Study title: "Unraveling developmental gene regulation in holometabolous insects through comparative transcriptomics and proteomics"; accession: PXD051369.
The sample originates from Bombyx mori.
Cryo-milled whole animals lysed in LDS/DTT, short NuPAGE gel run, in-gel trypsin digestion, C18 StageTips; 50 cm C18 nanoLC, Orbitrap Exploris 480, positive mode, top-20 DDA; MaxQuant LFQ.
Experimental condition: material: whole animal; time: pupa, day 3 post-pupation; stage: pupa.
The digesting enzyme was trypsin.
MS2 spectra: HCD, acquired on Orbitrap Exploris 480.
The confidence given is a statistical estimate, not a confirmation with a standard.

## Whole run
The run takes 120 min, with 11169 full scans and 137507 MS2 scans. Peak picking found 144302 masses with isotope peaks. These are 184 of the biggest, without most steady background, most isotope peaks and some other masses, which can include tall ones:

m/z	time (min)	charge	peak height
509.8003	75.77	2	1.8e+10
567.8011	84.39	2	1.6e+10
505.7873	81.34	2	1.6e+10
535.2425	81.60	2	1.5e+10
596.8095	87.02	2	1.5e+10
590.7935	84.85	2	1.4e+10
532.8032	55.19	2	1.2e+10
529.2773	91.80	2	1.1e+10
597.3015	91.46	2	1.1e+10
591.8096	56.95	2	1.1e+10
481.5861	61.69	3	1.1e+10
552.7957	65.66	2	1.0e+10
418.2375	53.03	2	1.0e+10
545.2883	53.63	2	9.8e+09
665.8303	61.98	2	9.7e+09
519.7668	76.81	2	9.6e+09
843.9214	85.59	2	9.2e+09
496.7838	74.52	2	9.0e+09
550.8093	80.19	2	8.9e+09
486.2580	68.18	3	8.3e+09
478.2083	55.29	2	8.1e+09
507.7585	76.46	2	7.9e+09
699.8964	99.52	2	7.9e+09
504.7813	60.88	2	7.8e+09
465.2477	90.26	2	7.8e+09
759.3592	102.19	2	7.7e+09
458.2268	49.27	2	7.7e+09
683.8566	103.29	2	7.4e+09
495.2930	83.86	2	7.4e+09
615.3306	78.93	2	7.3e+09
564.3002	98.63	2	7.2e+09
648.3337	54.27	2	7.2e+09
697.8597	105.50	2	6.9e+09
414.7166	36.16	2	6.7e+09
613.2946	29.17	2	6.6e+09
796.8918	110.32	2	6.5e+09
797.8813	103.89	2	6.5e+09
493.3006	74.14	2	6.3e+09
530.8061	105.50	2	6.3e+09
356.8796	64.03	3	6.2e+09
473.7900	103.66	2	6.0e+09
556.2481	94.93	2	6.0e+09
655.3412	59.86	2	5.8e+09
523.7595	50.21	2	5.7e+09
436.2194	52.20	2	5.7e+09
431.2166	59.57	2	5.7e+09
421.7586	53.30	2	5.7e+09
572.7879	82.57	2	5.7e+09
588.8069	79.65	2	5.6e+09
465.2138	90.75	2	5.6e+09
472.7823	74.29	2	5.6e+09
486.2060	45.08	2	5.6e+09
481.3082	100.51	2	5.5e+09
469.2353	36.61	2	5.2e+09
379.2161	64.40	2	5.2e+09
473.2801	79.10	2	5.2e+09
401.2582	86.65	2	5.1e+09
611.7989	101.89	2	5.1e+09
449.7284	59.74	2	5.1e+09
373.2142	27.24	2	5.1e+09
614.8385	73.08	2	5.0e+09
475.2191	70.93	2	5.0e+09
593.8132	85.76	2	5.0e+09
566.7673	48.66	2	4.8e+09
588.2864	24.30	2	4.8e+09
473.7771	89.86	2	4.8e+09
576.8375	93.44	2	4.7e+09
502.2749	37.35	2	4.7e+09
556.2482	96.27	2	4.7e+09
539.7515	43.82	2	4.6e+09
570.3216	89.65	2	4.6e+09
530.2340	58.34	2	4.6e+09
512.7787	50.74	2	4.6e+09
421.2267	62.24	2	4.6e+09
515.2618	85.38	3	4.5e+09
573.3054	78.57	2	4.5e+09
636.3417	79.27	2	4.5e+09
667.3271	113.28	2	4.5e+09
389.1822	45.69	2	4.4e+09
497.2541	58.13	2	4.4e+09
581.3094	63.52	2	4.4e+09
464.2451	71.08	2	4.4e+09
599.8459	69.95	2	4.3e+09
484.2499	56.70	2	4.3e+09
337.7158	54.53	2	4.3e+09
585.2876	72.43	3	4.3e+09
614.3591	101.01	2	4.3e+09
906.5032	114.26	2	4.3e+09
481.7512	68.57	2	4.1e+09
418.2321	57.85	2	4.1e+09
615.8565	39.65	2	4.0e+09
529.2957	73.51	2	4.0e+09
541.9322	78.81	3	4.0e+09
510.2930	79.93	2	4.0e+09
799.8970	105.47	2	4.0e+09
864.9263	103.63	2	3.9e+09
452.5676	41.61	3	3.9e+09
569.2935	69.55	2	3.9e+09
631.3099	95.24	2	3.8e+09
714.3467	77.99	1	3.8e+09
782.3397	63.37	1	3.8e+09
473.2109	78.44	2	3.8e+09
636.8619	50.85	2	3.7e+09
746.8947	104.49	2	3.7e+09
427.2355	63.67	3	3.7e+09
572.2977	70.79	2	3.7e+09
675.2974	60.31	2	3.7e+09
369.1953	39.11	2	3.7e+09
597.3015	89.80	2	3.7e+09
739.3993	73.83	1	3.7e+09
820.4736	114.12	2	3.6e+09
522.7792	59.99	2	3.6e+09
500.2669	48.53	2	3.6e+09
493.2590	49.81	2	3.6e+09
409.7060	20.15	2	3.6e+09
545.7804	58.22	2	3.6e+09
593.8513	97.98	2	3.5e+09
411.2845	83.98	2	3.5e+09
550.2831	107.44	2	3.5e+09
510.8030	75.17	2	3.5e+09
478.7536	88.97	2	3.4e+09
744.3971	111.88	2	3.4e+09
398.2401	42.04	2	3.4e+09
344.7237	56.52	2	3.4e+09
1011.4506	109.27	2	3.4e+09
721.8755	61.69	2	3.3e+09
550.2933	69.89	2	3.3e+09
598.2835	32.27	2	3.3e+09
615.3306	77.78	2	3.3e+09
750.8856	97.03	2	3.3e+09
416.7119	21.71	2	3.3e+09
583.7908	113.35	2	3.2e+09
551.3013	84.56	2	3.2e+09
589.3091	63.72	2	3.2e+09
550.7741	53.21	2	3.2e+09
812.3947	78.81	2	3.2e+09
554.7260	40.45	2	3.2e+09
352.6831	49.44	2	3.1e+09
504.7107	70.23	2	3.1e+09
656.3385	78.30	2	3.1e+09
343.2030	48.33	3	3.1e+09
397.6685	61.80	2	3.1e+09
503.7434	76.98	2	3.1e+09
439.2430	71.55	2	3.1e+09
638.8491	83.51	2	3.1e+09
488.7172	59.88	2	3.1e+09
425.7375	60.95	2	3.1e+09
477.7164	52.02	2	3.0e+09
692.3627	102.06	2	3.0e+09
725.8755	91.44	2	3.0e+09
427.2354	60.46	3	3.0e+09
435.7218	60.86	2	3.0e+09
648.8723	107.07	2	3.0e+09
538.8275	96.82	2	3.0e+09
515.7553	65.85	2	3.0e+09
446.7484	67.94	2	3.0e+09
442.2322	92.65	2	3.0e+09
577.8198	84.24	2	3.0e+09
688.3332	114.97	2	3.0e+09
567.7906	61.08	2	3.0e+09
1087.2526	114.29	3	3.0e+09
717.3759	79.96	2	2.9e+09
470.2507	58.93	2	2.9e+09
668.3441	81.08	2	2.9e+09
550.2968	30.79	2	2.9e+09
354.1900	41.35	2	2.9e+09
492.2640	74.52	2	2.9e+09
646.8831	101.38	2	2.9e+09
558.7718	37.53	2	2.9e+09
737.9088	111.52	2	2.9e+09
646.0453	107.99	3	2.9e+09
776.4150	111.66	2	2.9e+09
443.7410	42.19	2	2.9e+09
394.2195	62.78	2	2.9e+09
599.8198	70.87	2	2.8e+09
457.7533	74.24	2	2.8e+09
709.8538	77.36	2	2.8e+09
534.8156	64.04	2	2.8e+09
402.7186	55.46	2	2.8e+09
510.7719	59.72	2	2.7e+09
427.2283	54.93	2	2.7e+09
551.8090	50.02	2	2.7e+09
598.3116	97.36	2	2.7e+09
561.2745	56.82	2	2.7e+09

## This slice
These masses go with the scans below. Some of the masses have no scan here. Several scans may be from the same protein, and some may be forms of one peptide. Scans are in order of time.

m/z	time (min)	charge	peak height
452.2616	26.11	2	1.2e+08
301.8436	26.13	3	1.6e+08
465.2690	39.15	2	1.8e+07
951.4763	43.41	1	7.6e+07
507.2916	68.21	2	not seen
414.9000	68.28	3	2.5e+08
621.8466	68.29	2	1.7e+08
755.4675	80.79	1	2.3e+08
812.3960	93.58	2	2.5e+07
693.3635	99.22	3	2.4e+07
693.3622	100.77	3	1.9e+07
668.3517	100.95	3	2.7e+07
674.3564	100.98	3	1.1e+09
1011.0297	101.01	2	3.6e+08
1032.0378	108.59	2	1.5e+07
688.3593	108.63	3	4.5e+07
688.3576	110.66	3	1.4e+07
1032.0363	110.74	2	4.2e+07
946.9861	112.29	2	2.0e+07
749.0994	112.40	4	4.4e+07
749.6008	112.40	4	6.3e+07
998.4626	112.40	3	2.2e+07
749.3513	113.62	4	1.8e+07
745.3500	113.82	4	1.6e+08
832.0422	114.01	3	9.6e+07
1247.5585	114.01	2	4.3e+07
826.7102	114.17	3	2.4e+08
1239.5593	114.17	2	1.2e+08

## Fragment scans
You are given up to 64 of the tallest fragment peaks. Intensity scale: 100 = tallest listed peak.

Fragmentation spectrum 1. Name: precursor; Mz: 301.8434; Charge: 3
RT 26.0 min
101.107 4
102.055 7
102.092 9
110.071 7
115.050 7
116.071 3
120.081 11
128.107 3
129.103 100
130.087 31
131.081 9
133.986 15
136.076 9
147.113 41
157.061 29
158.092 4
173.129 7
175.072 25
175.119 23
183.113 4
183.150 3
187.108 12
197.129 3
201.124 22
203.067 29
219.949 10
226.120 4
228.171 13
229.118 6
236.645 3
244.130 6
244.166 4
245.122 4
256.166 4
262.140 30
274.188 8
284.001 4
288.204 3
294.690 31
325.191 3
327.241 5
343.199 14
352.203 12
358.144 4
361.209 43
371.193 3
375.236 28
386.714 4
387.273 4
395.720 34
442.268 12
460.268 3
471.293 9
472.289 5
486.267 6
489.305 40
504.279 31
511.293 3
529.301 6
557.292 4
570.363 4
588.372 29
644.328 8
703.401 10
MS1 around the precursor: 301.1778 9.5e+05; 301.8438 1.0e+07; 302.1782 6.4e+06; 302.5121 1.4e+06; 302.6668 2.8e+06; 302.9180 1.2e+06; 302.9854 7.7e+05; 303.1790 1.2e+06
Ions assigned: y1 +K (147.113); y2 +D (262.140); y3 +V (361.209); y4 +K (489.305); y5 +V (588.372); y5 2+ (294.690); y6 +D (703.401); y6 2+ (352.203); y7 2+ +S (395.720); b2 +IS (201.124); y1-H2O (129.103); y1-NH3 (130.087); y2-H2O (244.130); y3-H2O (343.199); y4-H2O (471.293); y4-NH3 2+ (236.645); y5-H2O (570.363); y7-H2O 2+ (386.714); b2-H2O (183.113); a2 (173.129); int SD-CO (175.072); int SD (203.067); int VK (228.171); int VKV (327.241); int DVKV (442.268); imm. K (101.107)
Candidate peptides:
#1 ISDVKVDK (firm)
Protein: Arylphorin (100862800, G9I6Y1)

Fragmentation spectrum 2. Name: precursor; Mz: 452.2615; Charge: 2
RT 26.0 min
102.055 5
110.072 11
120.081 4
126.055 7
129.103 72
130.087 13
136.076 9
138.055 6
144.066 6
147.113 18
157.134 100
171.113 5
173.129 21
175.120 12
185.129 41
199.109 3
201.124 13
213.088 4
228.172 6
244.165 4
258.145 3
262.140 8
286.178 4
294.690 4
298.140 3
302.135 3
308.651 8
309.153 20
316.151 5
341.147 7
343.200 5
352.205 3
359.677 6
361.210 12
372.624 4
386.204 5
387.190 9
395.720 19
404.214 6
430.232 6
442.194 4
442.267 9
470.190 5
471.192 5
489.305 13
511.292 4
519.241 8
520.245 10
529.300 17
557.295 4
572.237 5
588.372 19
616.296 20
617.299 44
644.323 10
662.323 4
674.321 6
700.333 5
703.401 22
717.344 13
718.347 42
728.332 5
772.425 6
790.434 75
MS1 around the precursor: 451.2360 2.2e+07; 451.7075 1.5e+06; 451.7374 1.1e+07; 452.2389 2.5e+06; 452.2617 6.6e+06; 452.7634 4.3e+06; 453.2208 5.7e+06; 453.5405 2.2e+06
Same neutral mass as scan 1, at another charge and at about the same time. Recurring here: scan 1's y2, y3, y4, y5, y5 2+, y6, y6 2+ and y7 2+.
Ions assigned: y1 +K (147.113); y2 +D (262.140); y3 +V (361.210); y4 +K (489.305); y5 +V (588.372); y5 2+ (294.690); y6 +D (703.401); y6 2+ (352.205); y7 +S (790.434); y7 2+ (395.720); b2 +IS (201.124); b3 +D (316.151); y1-H2O (129.103); y1-NH3 (130.087); y3-H2O (343.200); y5-NH3 2+ (286.178); y7-H2O (772.425); b3-H2O (298.140); a2 (173.129); int SDV (302.135); int SDVK (430.232); int DVKV (442.267)
Candidate peptides:
#1 ISDVKVDK (firm)
Protein: Arylphorin (100862800, G9I6Y1)
Likely interfering peptide: AITPDQEK, charge 2, m/z 451.24; its peaks: b2 (185.129); y3 (404.214); y4 (519.241); y5 (616.296); y6 (717.344)

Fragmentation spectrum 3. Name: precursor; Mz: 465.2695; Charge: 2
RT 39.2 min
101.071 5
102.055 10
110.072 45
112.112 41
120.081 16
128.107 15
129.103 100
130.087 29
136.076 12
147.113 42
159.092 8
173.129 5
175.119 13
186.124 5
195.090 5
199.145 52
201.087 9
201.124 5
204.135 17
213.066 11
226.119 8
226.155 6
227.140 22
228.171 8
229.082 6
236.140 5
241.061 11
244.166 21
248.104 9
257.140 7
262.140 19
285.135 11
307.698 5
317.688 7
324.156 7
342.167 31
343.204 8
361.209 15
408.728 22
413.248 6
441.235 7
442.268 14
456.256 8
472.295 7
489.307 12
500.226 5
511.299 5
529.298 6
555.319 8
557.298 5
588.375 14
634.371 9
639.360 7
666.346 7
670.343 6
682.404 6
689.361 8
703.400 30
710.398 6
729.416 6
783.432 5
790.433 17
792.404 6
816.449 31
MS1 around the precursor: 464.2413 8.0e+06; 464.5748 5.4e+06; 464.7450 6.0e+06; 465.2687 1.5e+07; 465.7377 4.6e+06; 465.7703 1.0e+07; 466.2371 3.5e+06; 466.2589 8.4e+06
Against scan 2, this peptide measures about 26.02 Da heavier. Shared peaks include scan 2's y1, y2, y3, y4, y5, y6 and y7. Shifted by that mass: that scan's b2 to 227.140, b3 to 342.167.
Ions assigned: y1 +K (147.113); y2 +D (262.140); y3 +V (361.209); y4 +K (489.307); y5 +V (588.375); y6 +D (703.400); y7 +S (790.433); b2 +[Delta:H(2)C(2)]-IS (227.140); b3 +D (342.167); b4 +V (441.235); b7 +KVD (783.432); y1-H2O (129.103); y1-NH3 (130.087); b3-H2O (324.156); a1 (112.112); a2 (199.145); int DVKV (442.268)
Candidate peptides:
#1 [Delta:H(2)C(2)]-ISDVKVDK (tentative)
Protein: Arylphorin (100862800, G9I6Y1), if the peptide is right

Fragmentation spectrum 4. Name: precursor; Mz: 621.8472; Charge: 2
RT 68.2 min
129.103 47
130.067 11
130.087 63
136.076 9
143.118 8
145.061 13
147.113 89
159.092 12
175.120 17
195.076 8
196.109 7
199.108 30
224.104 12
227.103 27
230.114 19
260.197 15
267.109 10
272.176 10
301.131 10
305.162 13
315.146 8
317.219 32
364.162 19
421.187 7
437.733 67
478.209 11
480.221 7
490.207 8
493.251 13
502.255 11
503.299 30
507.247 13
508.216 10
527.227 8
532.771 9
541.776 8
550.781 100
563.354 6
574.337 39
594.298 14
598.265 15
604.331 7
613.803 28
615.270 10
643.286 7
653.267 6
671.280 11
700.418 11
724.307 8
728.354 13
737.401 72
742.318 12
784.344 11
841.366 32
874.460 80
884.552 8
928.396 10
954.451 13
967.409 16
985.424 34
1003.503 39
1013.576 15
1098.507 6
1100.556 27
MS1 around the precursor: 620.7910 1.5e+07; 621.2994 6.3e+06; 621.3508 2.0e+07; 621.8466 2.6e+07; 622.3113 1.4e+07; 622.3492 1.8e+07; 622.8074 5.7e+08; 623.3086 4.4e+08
Ions assigned: y1 +K (147.113); y2 +L (260.197); y3 +G (317.219); y5 +FV (563.354); y6 +H (700.418); y9 +EAL (1013.576); b2 +TQ (230.114); y1-H2O (129.103); y1-NH3 (130.087)
Candidate peptides:
#1 TQEALHFVGLK (firm)
Protein: Arylphorin (100862800, G9I6Y1)

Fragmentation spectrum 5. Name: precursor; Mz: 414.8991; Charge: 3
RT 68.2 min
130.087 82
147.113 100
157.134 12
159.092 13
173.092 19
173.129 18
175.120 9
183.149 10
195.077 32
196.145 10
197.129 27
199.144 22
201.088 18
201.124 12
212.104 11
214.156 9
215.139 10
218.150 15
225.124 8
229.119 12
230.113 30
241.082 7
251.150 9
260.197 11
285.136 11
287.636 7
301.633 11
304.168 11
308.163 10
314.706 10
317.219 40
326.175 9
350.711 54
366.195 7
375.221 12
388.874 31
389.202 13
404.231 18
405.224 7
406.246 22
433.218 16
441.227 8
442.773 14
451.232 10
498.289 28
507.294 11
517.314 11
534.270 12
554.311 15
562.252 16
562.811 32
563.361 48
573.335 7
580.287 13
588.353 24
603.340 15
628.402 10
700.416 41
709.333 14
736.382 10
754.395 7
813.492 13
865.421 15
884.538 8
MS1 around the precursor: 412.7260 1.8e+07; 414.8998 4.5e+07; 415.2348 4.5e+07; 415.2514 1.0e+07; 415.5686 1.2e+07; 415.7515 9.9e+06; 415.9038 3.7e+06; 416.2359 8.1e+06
The same neutral mass as scan 4, in a different charge state and at about the same time. Recurring here: scan 4's b2, y1, y2, y3, y5 and y6.
Ions assigned: y1 +K (147.113); y2 +L (260.197); y3 +G (317.219); y5 +FV (563.361); y6 +H (700.416); y6 2+ (350.711); y8 +AL (884.538); y8 2+ (442.773); y9 2+ +E (507.294); b2 +TQ (230.113); y1-NH3 (130.087); y9-H2O 2+ (498.289); y10-NH3 2+ (562.811); b2-H2O (212.104); int EA-CO (173.092); int EA (201.088); int LH (251.150); int HF (285.136); int FVG (304.168); int HFVG (441.227); int EALH (451.232)
Candidate peptides:
#1 TQEALHFVGLK (firm)
Protein: Arylphorin (100862800, G9I6Y1)

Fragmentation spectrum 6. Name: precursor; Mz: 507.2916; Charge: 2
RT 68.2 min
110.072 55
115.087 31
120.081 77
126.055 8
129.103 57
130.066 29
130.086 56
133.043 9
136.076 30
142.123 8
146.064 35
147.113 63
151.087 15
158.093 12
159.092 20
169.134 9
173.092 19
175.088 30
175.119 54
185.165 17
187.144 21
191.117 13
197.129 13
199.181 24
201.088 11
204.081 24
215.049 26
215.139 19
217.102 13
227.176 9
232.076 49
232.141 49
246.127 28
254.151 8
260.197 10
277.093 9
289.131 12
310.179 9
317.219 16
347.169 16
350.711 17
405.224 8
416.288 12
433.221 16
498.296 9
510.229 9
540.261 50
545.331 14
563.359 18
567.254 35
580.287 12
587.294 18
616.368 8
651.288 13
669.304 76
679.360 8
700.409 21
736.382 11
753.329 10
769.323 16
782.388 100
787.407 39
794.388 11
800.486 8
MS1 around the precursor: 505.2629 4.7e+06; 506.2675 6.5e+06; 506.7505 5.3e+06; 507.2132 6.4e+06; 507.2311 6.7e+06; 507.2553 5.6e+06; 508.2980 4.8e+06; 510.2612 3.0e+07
Relative to scan 5, this peptide measures about 229.11 Da lighter. The peaks in common include that scan's y1, y2, y3, y5, y6 and y6 2+.
Ions assigned: y1 +K (147.113); y2 +L (260.197); y3 +G (317.219); y4 +V (416.288); y5 +F (563.359); y6 +H (700.409); y6 2+ (350.711); b2 +EA (201.088); y1-H2O (129.103); y1-NH3 (130.086); b4-H2O (433.221); b5-H2O (580.287); b6-H2O (679.360); b7-H2O (736.382); a2 (173.092); precursor-H2O 2+ (498.296); imm. H (110.072); imm. F (120.081)
Candidate peptides:
#1 EALHFVGLK (firm)
Protein: Arylphorin (100862800, G9I6Y1)

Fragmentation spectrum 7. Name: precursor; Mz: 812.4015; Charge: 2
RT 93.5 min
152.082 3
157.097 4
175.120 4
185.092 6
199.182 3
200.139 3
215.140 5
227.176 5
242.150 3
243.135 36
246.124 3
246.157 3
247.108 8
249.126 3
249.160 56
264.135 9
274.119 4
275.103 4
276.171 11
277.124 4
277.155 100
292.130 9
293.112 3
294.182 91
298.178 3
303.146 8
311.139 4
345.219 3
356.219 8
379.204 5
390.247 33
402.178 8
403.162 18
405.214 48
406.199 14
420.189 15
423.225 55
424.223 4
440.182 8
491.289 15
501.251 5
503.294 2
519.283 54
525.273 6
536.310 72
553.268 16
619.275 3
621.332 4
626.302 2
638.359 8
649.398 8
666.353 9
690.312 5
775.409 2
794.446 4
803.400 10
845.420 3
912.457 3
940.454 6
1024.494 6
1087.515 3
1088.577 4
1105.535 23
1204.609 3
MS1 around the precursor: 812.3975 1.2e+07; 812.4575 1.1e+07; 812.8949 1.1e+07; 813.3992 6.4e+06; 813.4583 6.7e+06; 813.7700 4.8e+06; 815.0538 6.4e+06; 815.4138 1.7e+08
Ions assigned: y2 +HF (303.146); y7 (845.420); y9 +PY (1105.535); y9 2+ (553.268); y10 +V (1204.609); b2 +QY (292.130); b3 +Q (420.189); y9-H2O (1087.515); b2-H2O (274.119); b2-NH3 (275.103); b3-H2O (402.178); b3-NH3 (403.162); b4-H2O (501.251); a2 (264.135)
Candidate peptides:
#1 QYQVPYTQEALHF (fair)
Protein: Arylphorin (100862800, G9I6Y1), if the peptide is right

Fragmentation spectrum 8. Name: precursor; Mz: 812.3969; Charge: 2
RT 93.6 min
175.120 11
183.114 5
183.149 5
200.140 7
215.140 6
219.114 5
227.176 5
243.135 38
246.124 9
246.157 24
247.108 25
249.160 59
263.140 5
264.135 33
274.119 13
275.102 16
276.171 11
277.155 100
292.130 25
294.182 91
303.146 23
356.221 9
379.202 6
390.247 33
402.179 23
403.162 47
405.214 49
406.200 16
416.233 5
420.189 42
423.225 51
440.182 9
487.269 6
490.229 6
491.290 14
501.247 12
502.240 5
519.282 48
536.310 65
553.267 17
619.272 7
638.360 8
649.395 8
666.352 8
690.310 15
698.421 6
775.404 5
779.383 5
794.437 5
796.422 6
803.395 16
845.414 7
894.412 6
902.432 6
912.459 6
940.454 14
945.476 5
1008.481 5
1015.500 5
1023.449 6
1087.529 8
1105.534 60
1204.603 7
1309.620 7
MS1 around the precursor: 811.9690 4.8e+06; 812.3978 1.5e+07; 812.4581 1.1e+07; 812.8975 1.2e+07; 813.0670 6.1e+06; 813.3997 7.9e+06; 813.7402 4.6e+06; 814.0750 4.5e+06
Ions assigned: y2 +HF (303.146); y3 +L (416.233); y4 +A (487.269); y7 +TQE (845.414); y9 +PY (1105.534); y9 2+ (553.267); y10 +V (1204.603); b2 +QY (292.130); b3 +Q (420.189); b8 (1008.481); y9-H2O (1087.529); b2-H2O (274.119); b2-NH3 (275.102); b3-H2O (402.179); b3-NH3 (403.162); b4-H2O (501.247); a2 (264.135); precursor-H2O 2+ (803.395); int PYTQ (490.229); int PYTQE (619.272); int PYTQEA (690.310)
Candidate peptides:
#1 QYQVPYTQEALHF (firm)
Protein: Arylphorin (100862800, G9I6Y1)

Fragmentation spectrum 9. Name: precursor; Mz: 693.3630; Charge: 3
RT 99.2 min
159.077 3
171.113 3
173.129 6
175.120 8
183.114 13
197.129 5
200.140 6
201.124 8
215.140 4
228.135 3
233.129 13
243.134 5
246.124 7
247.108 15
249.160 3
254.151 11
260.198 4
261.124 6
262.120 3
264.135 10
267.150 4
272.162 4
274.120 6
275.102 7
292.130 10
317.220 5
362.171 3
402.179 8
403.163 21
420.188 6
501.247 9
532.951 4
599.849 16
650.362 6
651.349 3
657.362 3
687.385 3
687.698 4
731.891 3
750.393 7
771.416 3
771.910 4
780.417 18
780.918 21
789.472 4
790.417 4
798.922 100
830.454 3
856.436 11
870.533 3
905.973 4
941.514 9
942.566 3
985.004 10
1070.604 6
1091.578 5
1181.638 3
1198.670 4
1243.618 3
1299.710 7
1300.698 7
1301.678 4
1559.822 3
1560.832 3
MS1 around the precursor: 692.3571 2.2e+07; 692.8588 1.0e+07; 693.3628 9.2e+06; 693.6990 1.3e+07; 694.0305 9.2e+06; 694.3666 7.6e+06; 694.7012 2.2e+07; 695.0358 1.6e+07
Against scan 8, this peptide measures about 454.29 Da heavier. Shared peaks include scan 8's b2 and b3. Moved by the same mass, divided by the ion's charge: scan 8's y7 to 1299.710 (y11 here), y9 to 1559.822 (y13 here), y9 2+ to 780.417 (y13 2+ here).
Ions assigned: y2 +LK (260.198); y3 +G (317.220); y9 (1070.604); y10 +Q (1198.670); y11 +T (1299.710); y11 2+ (650.362); y12 2+ +Y (731.891); y13 +P (1559.822); y13 2+ (780.417); b2 +QY (292.130); b3 +Q (420.188); y10-NH3 (1181.638); y13-H2O 2+ (771.416); y13-NH3 2+ (771.910); b2-H2O (274.120); b2-NH3 (275.102); b3-H2O (402.179); b3-NH3 (403.163); b4-H2O (501.247); a2 (264.135); int PYT (362.171); y13 2+ M+1 (780.918); y13 M+1 (1560.832)
Candidate peptides:
#1 QYQVPYTQEALH[Carbamidomethyl]FVGLK (fair)
Protein: Arylphorin (100862800, G9I6Y1), if the peptide is right

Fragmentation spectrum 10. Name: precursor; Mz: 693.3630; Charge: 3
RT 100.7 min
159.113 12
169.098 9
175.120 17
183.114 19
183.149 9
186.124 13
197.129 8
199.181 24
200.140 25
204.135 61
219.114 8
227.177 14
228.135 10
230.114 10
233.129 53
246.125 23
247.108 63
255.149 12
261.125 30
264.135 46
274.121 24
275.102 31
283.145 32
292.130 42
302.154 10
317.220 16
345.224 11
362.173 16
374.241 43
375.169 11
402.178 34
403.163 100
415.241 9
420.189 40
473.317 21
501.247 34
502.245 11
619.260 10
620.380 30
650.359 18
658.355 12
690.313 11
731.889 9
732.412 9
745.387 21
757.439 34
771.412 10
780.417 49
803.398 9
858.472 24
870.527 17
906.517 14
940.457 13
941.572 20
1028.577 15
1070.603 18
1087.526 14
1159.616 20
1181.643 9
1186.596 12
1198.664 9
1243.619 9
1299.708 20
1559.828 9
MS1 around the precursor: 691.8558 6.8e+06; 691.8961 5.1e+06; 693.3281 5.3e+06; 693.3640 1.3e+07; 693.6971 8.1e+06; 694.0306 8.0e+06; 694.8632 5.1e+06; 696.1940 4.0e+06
Ions assigned: none
Candidate peptides: no confident match

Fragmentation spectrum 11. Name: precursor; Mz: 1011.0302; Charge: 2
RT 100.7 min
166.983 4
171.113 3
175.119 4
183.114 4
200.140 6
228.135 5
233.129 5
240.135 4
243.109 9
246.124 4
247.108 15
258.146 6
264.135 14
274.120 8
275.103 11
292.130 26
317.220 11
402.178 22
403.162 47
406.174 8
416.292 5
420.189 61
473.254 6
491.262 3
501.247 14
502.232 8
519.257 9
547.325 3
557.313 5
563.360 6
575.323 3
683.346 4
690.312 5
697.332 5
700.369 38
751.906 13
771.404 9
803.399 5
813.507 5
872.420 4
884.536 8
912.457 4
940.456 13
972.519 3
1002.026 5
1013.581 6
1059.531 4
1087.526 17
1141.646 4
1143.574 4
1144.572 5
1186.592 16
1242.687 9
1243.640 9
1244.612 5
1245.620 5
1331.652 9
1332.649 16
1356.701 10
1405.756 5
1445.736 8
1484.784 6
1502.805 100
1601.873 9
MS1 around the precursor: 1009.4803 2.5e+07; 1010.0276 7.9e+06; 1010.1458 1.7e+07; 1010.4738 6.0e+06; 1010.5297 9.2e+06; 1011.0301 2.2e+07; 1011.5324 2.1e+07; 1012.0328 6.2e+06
Compared with scan 8, the neutral mass is about 397.27 Da heavier. The peaks in common include scan 8's b2 and b3. Moved by the same mass, divided by the ion's charge: scan 8's y3 to 813.507 (y7 here), y4 to 884.536 (y8 here), y7 to 1242.687 (y11 here), y9 to 1502.805 (y13 here), y9 2+ to 751.906 (y13 2+ here).
Ions assigned: y3 +GLK (317.220); y4 +V (416.292); y5 +F (563.360); y7 +LH (813.507); y8 +A (884.536); y9 +E (1013.581); y10 +Q (1141.646); y11 +T (1242.687); y12 +Y (1405.756); y13 +P (1502.805); y13 2+ (751.906); y14 +V (1601.873); b2 +QY (292.130); b3 +Q (420.189); b4 +V (519.257); b13 2+ (803.399); y13-H2O (1484.784); b2-H2O (274.120); b2-NH3 (275.103); b3-H2O (402.178); b3-NH3 (403.162); b4-H2O (501.247); b4-NH3 (502.232); a2 (264.135); a4 (491.262); precursor-H2O 2+ (1002.026); int GL (171.113); int QV-CO (200.140); int QV (228.135); int PYTQEA (690.312)
Candidate peptides:
#1 QYQVPYTQEALHFVGLK (firm)
Protein: Arylphorin (100862800, G9I6Y1)

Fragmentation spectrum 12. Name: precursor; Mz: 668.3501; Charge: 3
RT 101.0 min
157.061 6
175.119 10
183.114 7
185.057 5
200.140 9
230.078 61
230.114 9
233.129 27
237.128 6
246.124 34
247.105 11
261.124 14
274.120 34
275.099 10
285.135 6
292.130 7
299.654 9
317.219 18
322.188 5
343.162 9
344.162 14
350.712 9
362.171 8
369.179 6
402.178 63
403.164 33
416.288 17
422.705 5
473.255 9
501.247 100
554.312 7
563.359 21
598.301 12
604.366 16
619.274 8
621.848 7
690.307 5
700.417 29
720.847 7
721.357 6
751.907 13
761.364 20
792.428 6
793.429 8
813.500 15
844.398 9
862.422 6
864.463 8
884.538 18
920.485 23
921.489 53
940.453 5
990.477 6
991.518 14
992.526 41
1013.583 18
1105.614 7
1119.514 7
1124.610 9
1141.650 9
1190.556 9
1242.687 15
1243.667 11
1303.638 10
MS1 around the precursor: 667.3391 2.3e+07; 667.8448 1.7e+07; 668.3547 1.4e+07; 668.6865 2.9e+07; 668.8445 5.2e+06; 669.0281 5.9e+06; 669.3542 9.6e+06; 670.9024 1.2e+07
Ions assigned: none
Candidate peptides: no peptide assigned

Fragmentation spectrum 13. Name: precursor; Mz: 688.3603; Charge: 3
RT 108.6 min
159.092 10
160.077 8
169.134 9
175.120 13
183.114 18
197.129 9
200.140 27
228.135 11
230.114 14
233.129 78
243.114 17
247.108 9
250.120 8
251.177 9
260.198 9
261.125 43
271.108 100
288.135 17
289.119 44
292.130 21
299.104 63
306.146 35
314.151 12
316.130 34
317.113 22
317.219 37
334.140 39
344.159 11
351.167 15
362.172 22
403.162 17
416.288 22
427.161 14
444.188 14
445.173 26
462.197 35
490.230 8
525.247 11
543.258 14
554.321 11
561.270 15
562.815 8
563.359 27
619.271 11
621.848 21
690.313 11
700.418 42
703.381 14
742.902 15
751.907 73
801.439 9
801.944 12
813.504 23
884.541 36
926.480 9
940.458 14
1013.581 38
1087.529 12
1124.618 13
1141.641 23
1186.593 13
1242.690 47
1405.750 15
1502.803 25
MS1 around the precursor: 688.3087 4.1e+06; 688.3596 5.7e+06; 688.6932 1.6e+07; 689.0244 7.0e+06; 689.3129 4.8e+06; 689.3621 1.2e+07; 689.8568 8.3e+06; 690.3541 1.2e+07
Relative to scan 11, the neutral mass is about 42.01 Da heavier. The peaks in common include that scan's y7, y8, y9, y10, y11, y12, y13 and y13 2+. Moved by the same mass: that scan's b2 to 334.140, b3 to 462.197, b4 to 561.270.
Ions assigned: y2 +LK (260.198); y3 +G (317.219); y4 +V (416.288); y5 +F (563.359); y6 +H (700.418); y7 +L (813.504); y8 +A (884.541); y9 +E (1013.581); y10 +Q (1141.641); y11 +T (1242.690); y11 2+ (621.848); y12 +Y (1405.750); y12 2+ (703.381); y13 +P (1502.803); y13 2+ (751.907); y14 2+ +V (801.439); b2 +[Acetyl]-QY (334.140); b3 +Q (462.197); b4 +V (561.270); y10-NH3 (1124.618); y10-NH3 2+ (562.815); y13-H2O 2+ (742.902); b2-H2O (316.130); b2-NH3 (317.113); b3-H2O (444.188); b3-NH3 (445.173); b4-H2O (543.258); a2 (306.146); int VP-CO (169.134); int VP (197.129); int QV-CO (200.140); int QV (228.135); int TQ (230.114); int PY-CO (233.129); int PY (261.125); int YQ (292.130); int PYT-H2O (344.159); int PYT (362.172); int PYTQ (490.230); int PYTQE (619.271); int PYTQEA (690.313); y14 2+ M+1 (801.944)
Candidate peptides:
#1 [Acetyl]-QYQVPYTQEALHFVGLK (tentative)
Protein: Arylphorin (100862800, G9I6Y1), if the peptide is right

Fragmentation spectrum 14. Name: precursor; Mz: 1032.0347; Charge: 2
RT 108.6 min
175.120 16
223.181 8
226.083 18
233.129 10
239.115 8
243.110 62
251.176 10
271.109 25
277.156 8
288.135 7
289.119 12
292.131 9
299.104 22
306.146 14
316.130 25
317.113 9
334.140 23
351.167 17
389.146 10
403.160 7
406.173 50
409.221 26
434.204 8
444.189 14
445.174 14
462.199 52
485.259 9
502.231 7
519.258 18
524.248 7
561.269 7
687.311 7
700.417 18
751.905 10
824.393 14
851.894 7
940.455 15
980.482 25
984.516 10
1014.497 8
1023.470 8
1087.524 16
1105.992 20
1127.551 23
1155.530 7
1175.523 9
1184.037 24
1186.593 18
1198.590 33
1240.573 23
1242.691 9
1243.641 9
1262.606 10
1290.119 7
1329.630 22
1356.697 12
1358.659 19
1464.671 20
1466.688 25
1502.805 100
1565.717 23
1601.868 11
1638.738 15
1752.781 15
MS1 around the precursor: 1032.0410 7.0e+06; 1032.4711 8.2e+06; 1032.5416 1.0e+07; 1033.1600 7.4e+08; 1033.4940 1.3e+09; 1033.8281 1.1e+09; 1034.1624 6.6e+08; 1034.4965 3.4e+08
Ions assigned: none
Candidate peptides: not identified

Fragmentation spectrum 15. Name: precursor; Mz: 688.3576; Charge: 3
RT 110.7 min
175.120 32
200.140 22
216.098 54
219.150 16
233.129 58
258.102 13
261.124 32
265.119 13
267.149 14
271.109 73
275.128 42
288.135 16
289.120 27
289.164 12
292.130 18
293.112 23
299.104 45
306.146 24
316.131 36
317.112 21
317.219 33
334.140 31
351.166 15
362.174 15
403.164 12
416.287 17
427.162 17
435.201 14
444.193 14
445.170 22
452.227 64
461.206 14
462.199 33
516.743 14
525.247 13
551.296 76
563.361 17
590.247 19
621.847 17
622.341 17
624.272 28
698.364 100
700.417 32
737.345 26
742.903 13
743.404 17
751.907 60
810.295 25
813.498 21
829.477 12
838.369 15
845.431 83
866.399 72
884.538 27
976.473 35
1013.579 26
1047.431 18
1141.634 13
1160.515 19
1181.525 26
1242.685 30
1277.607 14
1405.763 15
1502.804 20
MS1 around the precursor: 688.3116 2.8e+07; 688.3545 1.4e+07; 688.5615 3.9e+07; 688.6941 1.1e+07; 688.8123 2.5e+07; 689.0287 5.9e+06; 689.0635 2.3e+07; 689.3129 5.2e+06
Compared with scan 11, this peptide measures about 42.01 Da heavier. Recurring here: scan 11's y7, y8, y9, y10, y11, y12, y13 and y13 2+. Shifted by that mass: that scan's b2 to 334.140, b3 to 462.199.
Ions assigned: y3 +GLK (317.219); y4 +V (416.287); y5 +F (563.361); y6 +H (700.417); y7 +L (813.498); y8 +A (884.538); y9 +E (1013.579); y10 +Q (1141.634); y11 +T (1242.685); y11 2+ (621.847); y12 +Y (1405.763); y13 +P (1502.804); y13 2+ (751.907); b2 +[Acetyl]-QY (334.140); b3 +Q (462.199); y13-H2O 2+ (742.903); b2-H2O (316.131); b2-NH3 (317.112); b3-H2O (444.193); b3-NH3 (445.170); a2 (306.146); int PYT (362.174); y13-H2O 2+ M+1 (743.404)
Candidate peptides:
#1 [Acetyl]-QYQVPYTQEALHFVGLK (tentative)
Protein: Arylphorin (100862800, G9I6Y1), if the peptide is right

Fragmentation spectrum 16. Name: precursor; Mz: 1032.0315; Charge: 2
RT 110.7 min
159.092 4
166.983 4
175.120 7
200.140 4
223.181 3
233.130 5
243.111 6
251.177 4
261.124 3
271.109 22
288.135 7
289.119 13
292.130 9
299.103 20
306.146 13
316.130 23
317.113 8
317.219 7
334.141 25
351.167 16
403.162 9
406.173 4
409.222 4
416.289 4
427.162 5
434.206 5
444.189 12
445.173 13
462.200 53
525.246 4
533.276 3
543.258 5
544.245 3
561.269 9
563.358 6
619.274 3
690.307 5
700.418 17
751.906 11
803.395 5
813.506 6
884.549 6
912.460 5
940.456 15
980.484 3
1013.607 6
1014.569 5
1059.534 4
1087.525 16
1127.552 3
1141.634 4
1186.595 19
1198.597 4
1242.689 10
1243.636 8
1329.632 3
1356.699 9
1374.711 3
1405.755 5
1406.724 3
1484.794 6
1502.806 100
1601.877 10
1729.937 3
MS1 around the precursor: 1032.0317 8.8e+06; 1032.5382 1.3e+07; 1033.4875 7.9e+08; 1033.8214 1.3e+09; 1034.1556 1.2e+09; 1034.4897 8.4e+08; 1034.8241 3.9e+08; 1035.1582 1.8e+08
Relative to scan 11, this peptide measures about 42.00 Da heavier. Shared peaks include scan 11's y5, y7, y10, y11, y12, y13, y13 2+ and y14. Shifted by that mass: scan 11's b2 to 334.141, b3 to 462.200, b4 to 561.269.
Ions assigned: y3 +GLK (317.219); y4 +V (416.289); y5 +F (563.358); y6 +H (700.418); y7 +L (813.506); y10 +QEA (1141.634); y11 +T (1242.689); y12 +Y (1405.755); y13 +P (1502.806); y13 2+ (751.906); y14 +V (1601.877); y15 +Q (1729.937); b2 +[Acetyl]-QY (334.141); b3 +Q (462.200); b4 +V (561.269); y13-H2O (1484.794); b2-H2O (316.130); b2-NH3 (317.113); b3-H2O (444.189); b3-NH3 (445.173); b4-H2O (543.258); b4-NH3 (544.245); a2 (306.146); a3 (434.206); a4 (533.276); int PY-CO (233.130); int PY (261.124); int YQ (292.130); int PYTQE (619.274); int PYTQEA (690.307)
Candidate peptides:
#1 [Acetyl]-QYQVPYTQEALHFVGLK (tentative)
Protein: Arylphorin (100862800, G9I6Y1), if the peptide is right

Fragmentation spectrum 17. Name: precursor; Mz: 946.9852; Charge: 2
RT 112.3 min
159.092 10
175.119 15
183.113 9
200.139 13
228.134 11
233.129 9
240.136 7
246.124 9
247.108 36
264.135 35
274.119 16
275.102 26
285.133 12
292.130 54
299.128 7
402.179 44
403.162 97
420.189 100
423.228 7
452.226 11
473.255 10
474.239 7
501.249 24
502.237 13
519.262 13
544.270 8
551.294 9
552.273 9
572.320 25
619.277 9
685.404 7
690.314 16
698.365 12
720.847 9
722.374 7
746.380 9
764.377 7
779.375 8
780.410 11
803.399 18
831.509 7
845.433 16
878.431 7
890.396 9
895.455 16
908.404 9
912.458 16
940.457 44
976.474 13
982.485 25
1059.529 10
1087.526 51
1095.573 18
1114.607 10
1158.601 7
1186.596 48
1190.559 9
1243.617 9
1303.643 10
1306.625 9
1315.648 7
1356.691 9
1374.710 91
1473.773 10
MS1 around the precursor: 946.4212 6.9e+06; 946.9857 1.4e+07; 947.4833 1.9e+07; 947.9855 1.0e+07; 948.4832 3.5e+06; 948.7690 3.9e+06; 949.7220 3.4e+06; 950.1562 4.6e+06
Against scan 11, this peptide measures about 128.09 Da lighter. Shared peaks include scan 11's b2, b3, b4 and b13 2+. Shifted by that mass: scan 11's y7 to 685.404 (y6 here), y11 to 1114.607 (y10 here), y13 to 1374.710 (y12 here), y14 to 1473.773 (y13 here).
Ions assigned: y5 (572.320); y6 +L (685.404); y10 (1114.607); y12 +PY (1374.710); y13 +V (1473.773); b2 +QY (292.130); b3 +Q (420.189); b4 +V (519.262); b6 +PY (779.375); b13 2+ (803.399); y12-H2O (1356.691); b2-H2O (274.119); b2-NH3 (275.102); b3-H2O (402.179); b3-NH3 (403.162); b4-H2O (501.249); b4-NH3 (502.237); b10-H2O (1190.559); b11-H2O (1303.643); b12-H2O 2+ (720.847); a2 (264.135); int QV-CO (200.139); int QV (228.134); int HF (285.133); int PYTQE (619.277); int PYTQEA (690.314)
Candidate peptides:
#1 QYQVPYTQEALHFVGL (good)
Protein: Arylphorin (100862800, G9I6Y1)

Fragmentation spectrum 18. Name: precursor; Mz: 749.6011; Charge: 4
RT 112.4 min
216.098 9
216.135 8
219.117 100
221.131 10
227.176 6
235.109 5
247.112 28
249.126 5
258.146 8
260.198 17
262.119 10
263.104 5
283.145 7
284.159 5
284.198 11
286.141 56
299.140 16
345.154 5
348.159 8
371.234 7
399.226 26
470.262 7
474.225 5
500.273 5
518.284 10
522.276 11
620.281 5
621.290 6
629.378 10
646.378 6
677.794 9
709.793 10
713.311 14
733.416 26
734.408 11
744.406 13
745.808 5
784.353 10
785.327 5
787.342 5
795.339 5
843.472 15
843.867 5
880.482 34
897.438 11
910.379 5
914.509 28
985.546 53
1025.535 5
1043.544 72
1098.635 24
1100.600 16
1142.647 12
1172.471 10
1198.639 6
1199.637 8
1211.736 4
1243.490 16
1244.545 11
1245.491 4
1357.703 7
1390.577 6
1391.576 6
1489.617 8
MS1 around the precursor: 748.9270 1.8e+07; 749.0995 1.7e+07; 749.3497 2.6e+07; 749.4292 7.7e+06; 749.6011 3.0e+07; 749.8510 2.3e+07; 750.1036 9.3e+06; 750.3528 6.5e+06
Ions assigned: y2 +LK (260.198); y4 +EE (518.284); y5 +K (646.378); y6 +S (733.416); y7 +F (880.482); y8 +Y (1043.544); y8 2+ (522.276); y11 +NTV (1357.703); b2 +M[Oxidation]V (247.112); b3 +T (348.159); b11 2+ (709.793); b12 +A (1489.617); y3-H2O (371.234); y4-H2O (500.273); y8-H2O (1025.535); b3-CH4SO (284.159); a2 (219.117)
Candidate peptides:
#1 M[Oxidation]VTFFDHFDFDAFNTVYFSKEELK isolated at M+2 (good)
Protein: Arylphorin (100862800, G9I6Y1)

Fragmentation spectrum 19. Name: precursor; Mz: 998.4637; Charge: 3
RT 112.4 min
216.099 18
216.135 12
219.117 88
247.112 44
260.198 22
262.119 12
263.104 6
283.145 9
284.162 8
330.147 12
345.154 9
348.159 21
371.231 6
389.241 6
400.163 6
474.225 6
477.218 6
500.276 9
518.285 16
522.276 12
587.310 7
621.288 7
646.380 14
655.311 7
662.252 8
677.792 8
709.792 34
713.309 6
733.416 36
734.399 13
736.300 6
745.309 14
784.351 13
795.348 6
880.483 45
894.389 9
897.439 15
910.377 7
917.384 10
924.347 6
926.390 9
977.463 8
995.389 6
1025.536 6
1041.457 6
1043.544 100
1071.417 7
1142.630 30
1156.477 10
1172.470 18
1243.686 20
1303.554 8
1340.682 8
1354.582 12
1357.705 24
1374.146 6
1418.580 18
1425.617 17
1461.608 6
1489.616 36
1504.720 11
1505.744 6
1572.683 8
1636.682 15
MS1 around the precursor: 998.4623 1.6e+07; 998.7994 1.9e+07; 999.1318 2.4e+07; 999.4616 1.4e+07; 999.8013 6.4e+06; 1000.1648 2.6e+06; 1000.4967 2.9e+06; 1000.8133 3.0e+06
Ions assigned: y2 +LK (260.198); y3 +E (389.241); y4 +E (518.285); y5 +K (646.380); y6 +S (733.416); y7 +F (880.483); y8 +Y (1043.544); y8 2+ (522.276); y11 +NTV (1357.705); y22 2+ (1374.146); b2 +M[Oxidation]V (247.112); b3 +T (348.159); b7 (894.389); b8 +F (1041.457); b9 +D (1156.477); b10 +F (1303.554); b11 +D (1418.580); b11 2+ (709.792); b12 +A (1489.616); b12 2+ (745.309); b13 +F (1636.682); b15 2+ +NT (926.390); y3-H2O (371.231); y4-H2O (500.276); y8-H2O (1025.536); y11-NH3 (1340.682); b3-CH4SO (284.162); b3-H2O (330.147); b4-H2O (477.218); b11-CH4SO (1354.582); b12-CH4SO (1425.617); b12-H2O 2+ (736.300); b13-CH4SO (1572.683); b15-H2O 2+ (917.384); a2 (219.117); int NT (216.099); int SK (216.135); int FN (262.119); int FD (263.104); int FDH (400.163)
Candidate peptides:
#1 M[Oxidation]VTFFDHFDFDAFNTVYFSKEELK (firm)
Protein: Arylphorin (100862800, G9I6Y1)

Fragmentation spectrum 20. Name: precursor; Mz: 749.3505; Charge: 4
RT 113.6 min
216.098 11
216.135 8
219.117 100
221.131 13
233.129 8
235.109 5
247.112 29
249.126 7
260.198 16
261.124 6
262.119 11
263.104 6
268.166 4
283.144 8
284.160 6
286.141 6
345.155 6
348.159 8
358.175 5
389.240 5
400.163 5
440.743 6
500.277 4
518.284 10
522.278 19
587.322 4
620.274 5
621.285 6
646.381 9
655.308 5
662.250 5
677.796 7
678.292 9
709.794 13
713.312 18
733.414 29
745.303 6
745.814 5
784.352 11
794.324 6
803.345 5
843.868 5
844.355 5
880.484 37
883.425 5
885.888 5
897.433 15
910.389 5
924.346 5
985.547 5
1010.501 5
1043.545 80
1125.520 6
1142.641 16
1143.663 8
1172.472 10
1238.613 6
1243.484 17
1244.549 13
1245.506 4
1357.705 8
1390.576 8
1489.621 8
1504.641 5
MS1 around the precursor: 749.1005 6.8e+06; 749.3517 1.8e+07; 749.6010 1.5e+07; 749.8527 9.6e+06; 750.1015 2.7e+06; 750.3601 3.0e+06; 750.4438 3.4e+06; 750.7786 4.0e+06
Ions assigned: y2 +LK (260.198); y3 +E (389.240); y4 +E (518.284); y5 +K (646.381); y5 3+ (216.135); y6 +S (733.414); y7 +F (880.484); y7 2+ (440.743); y8 +Y (1043.545); y8 2+ (522.278); y11 +NTV (1357.705); b2 +M[Oxidation]V (247.112); b3 +T (348.159); b11 2+ (709.794); b12 +A (1489.621); b12 2+ (745.303); y4-H2O (500.277); b3-CH4SO (284.160); a2 (219.117); int NT (216.098); int TF-CO (221.131); int FS (235.109); int TF (249.126); int FN (262.119); int FD (263.104); int FDH (400.163)
Candidate peptides:
#1 M[Oxidation]VTFFDHFDFDAFNTVYFSKEELK isolated at M+1 (firm)
Protein: Arylphorin (100862800, G9I6Y1)

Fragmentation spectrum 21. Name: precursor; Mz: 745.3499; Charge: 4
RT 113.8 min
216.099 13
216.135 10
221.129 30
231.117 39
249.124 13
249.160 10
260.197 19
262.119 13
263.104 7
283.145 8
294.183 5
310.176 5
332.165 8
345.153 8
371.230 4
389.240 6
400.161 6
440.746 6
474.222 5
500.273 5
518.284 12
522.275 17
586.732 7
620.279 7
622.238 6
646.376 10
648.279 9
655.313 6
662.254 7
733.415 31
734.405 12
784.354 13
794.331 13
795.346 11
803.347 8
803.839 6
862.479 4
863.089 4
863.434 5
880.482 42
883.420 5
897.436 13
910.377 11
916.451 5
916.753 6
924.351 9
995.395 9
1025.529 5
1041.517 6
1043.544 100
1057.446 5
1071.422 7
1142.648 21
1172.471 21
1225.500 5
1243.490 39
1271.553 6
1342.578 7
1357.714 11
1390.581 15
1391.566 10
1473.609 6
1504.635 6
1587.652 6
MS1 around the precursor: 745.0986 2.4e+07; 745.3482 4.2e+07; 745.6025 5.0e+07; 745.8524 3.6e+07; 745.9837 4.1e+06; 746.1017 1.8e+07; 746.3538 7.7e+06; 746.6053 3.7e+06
Ions assigned: y2 +LK (260.197); y3 +E (389.240); y4 +E (518.284); y5 +K (646.376); y5 3+ (216.135); y6 +S (733.415); y7 +F (880.482); y7 2+ (440.746); y8 +Y (1043.544); y8 2+ (522.275); y11 +NTV (1357.714); b2 +MV (231.117); b3 +T (332.165); b12 (1473.609); y3-H2O (371.230); y4-H2O (500.273); y7-H2O (862.479); y8-H2O (1025.529); int NT (216.099); int TF-CO (221.129); int TF (249.124); int FN (262.119); int FD (263.104); int FDH (400.161); int SKEE (474.222)
Candidate peptides:
#1 MVTFFDHFDFDAFNTVYFSKEELK isolated at M+1 (good)
Protein: Arylphorin (100862800, G9I6Y1)

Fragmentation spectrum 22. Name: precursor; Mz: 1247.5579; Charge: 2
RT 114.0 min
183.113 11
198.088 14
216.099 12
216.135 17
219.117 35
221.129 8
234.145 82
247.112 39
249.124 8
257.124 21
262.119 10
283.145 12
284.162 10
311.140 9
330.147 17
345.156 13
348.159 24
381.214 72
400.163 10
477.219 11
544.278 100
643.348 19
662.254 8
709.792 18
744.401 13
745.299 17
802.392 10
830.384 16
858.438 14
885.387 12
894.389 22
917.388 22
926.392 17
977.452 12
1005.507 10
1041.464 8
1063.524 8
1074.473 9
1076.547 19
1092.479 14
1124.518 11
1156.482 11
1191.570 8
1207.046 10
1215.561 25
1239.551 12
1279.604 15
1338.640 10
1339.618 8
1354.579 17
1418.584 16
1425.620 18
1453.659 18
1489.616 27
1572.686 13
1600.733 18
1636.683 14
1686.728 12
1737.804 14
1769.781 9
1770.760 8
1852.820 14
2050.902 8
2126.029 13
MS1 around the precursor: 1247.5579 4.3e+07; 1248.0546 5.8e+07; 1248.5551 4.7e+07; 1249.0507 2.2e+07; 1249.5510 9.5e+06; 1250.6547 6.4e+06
Against scan 19, this peptide measures about 499.27 Da lighter. The peaks in common include that scan's b7, b8, b9, b11, b11 2+, b12, b13 and b15 2+. Shifted by that mass, divided by the ion's charge: that scan's y6 to 234.145 (y2 here), y7 to 381.214 (y3 here), y8 to 544.278 (y4 here), y11 to 858.438 (y7 here), y22 2+ to 1124.518 (y18 2+ here).
Ions assigned: y2 +SK (234.145); y3 +F (381.214); y4 +Y (544.278); y5 +V (643.348); y6 +T (744.401); y7 +N (858.438); y8 +F (1005.507); y9 +A (1076.547); y10 +D (1191.570); y11 +F (1338.640); y12 +D (1453.659); y13 +F (1600.733); y14 +H (1737.804); y15 +D (1852.820); y18 2+ +TFF (1124.518); b2 +M[Oxidation]V (247.112); b3 +T (348.159); b7 (894.389); b8 +F (1041.464); b9 +D (1156.482); b11 +FD (1418.584); b11 2+ (709.792); b12 +A (1489.616); b13 +F (1636.683); b15 2+ +NT (926.392); y2-H2O (216.135); b2-CH4SO (183.113); b3-CH4SO (284.162); b3-H2O (330.147); b4-H2O (477.219); b7-CH4SO (830.384); b8-CH4SO (977.452); b9-CH4SO (1092.479); b10-CH4SO (1239.551); b11-CH4SO (1354.579); b12-CH4SO (1425.620); b13-CH4SO (1572.686); b14-CH4SO (1686.728); b15-H2O 2+ (917.388); a2 (219.117); precursor-CH4SO 2+ (1215.561); int NT-H2O (198.088); int NT (216.099); int TF-CO (221.129); int TF (249.124); int FN (262.119); int YF-CO (283.145); int YF (311.140); int FDH (400.163)
Candidate peptides:
#1 M[Oxidation]VTFFDHFDFDAFNTVYFSK (firm)
Protein: Arylphorin (100862800, G9I6Y1)

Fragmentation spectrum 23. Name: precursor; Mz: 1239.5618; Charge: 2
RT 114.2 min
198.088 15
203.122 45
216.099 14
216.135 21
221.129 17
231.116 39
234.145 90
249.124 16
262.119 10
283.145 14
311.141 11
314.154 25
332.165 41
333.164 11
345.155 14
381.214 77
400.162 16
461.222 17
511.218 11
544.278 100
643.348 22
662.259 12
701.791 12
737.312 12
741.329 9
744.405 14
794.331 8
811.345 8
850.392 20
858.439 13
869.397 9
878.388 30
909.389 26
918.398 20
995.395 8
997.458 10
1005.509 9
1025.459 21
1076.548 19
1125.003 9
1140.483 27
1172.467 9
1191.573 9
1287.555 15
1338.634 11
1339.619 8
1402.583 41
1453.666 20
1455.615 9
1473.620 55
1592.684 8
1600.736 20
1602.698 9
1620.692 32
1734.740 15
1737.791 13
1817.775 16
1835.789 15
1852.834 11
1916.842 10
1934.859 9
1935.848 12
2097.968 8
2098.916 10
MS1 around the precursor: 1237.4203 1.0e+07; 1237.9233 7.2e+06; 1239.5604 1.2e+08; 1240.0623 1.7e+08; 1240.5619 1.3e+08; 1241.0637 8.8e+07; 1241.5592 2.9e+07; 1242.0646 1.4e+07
Against scan 22, the neutral mass is about 15.99 Da lighter. Recurring here: scan 22's y8, y9, y10, y11, y12, y13, y14 and y15. Moved by the same mass: scan 22's b2 to 231.116, b3 to 332.165, b7 to 878.388, b8 to 1025.459, b9 to 1140.483.
Ions assigned: y2 +SK (234.145); y3 +F (381.214); y4 +Y (544.278); y5 +V (643.348); y6 +T (744.405); y7 +N (858.439); y8 +F (1005.509); y9 +A (1076.548); y10 +D (1191.573); y11 +F (1338.634); y12 +D (1453.666); y13 +F (1600.736); y14 +H (1737.791); y14 2+ (869.397); y15 +D (1852.834); b2 +MV (231.116); b3 +T (332.165); b6 +FFD (741.329); b7 +H (878.388); b8 +F (1025.459); b9 +D (1140.483); b10 +F (1287.555); b11 +D (1402.583); b11 2+ (701.791); b12 +A (1473.620); b12 2+ (737.312); b13 +F (1620.692); b14 +N (1734.740); b15 +T (1835.789); b15 2+ (918.398); b16 +V (1934.859); y2-H2O (216.135); b3-H2O (314.154); b4-H2O (461.222); b12-H2O (1455.615); b15-H2O (1817.775); b15-H2O 2+ (909.389); b16-H2O (1916.842); a2 (203.122); a7 (850.392); a8 (997.458); a13 (1592.684); int NT-H2O (198.088); int NT (216.099); int TF-CO (221.129); int TF (249.124); int FN (262.119); int YF-CO (283.145); int YF (311.141); int FDH (400.162); int TFFD (511.218); b16 M+1 (1935.848)
Candidate peptides:
#1 MVTFFDHFDFDAFNTVYFSK (firm)
Protein: Arylphorin (100862800, G9I6Y1)

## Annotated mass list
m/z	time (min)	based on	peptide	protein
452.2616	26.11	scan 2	ISDVKVDK	Arylphorin (G9I6Y1)
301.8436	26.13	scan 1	ISDVKVDK	Arylphorin (G9I6Y1)
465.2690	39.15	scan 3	[Delta:H(2)C(2)]-ISDVKVDK (uncertain)	Arylphorin (G9I6Y1), if the peptide is right
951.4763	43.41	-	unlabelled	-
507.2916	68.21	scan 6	EALHFVGLK	Arylphorin (G9I6Y1)
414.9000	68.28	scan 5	TQEALHFVGLK	Arylphorin (G9I6Y1)
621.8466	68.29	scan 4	TQEALHFVGLK	Arylphorin (G9I6Y1)
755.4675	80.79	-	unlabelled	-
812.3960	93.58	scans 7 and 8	QYQVPYTQEALHF	Arylphorin (G9I6Y1)
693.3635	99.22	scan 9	QYQVPYTQEALH[Carbamidomethyl]FVGLK (uncertain)	Arylphorin (G9I6Y1), if the peptide is right
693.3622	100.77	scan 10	unlabelled	-
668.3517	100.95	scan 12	unlabelled	-
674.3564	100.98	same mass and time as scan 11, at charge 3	QYQVPYTQEALHFVGLK	Arylphorin (G9I6Y1)
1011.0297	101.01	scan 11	QYQVPYTQEALHFVGLK	Arylphorin (G9I6Y1)
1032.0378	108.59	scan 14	unlabelled	-
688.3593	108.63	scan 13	[Acetyl]-QYQVPYTQEALHFVGLK (uncertain)	Arylphorin (G9I6Y1), if the peptide is right
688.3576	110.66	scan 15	[Acetyl]-QYQVPYTQEALHFVGLK (uncertain)	Arylphorin (G9I6Y1), if the peptide is right
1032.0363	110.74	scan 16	[Acetyl]-QYQVPYTQEALHFVGLK (uncertain)	Arylphorin (G9I6Y1), if the peptide is right
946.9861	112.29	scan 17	QYQVPYTQEALHFVGL	Arylphorin (G9I6Y1)
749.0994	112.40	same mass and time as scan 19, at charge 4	M[Oxidation]VTFFDHFDFDAFNTVYFSKEELK	Arylphorin (G9I6Y1)
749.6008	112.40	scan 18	M[Oxidation]VTFFDHFDFDAFNTVYFSKEELK isolated at M+2	Arylphorin (G9I6Y1)
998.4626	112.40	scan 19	M[Oxidation]VTFFDHFDFDAFNTVYFSKEELK	Arylphorin (G9I6Y1)
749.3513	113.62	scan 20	M[Oxidation]VTFFDHFDFDAFNTVYFSKEELK isolated at M+1	Arylphorin (G9I6Y1)
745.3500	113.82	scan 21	MVTFFDHFDFDAFNTVYFSKEELK isolated at M+1	Arylphorin (G9I6Y1)
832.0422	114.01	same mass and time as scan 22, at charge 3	M[Oxidation]VTFFDHFDFDAFNTVYFSK	Arylphorin (G9I6Y1)
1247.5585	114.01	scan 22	M[Oxidation]VTFFDHFDFDAFNTVYFSK	Arylphorin (G9I6Y1)
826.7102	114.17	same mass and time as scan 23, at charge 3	MVTFFDHFDFDAFNTVYFSK	Arylphorin (G9I6Y1)
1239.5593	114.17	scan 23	MVTFFDHFDFDAFNTVYFSK	Arylphorin (G9I6Y1)

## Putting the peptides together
- Scans 1, 2, 4, 5, 6, 8, 11, 17, 18, 19, 20, 21, 22 and 23: 8 peptides of Arylphorin (100862800, G9I6Y1). These scans cover residues 440-488 of its 696 residues. Scans 3, 7, 9, 13, 15 and 16 may belong here too.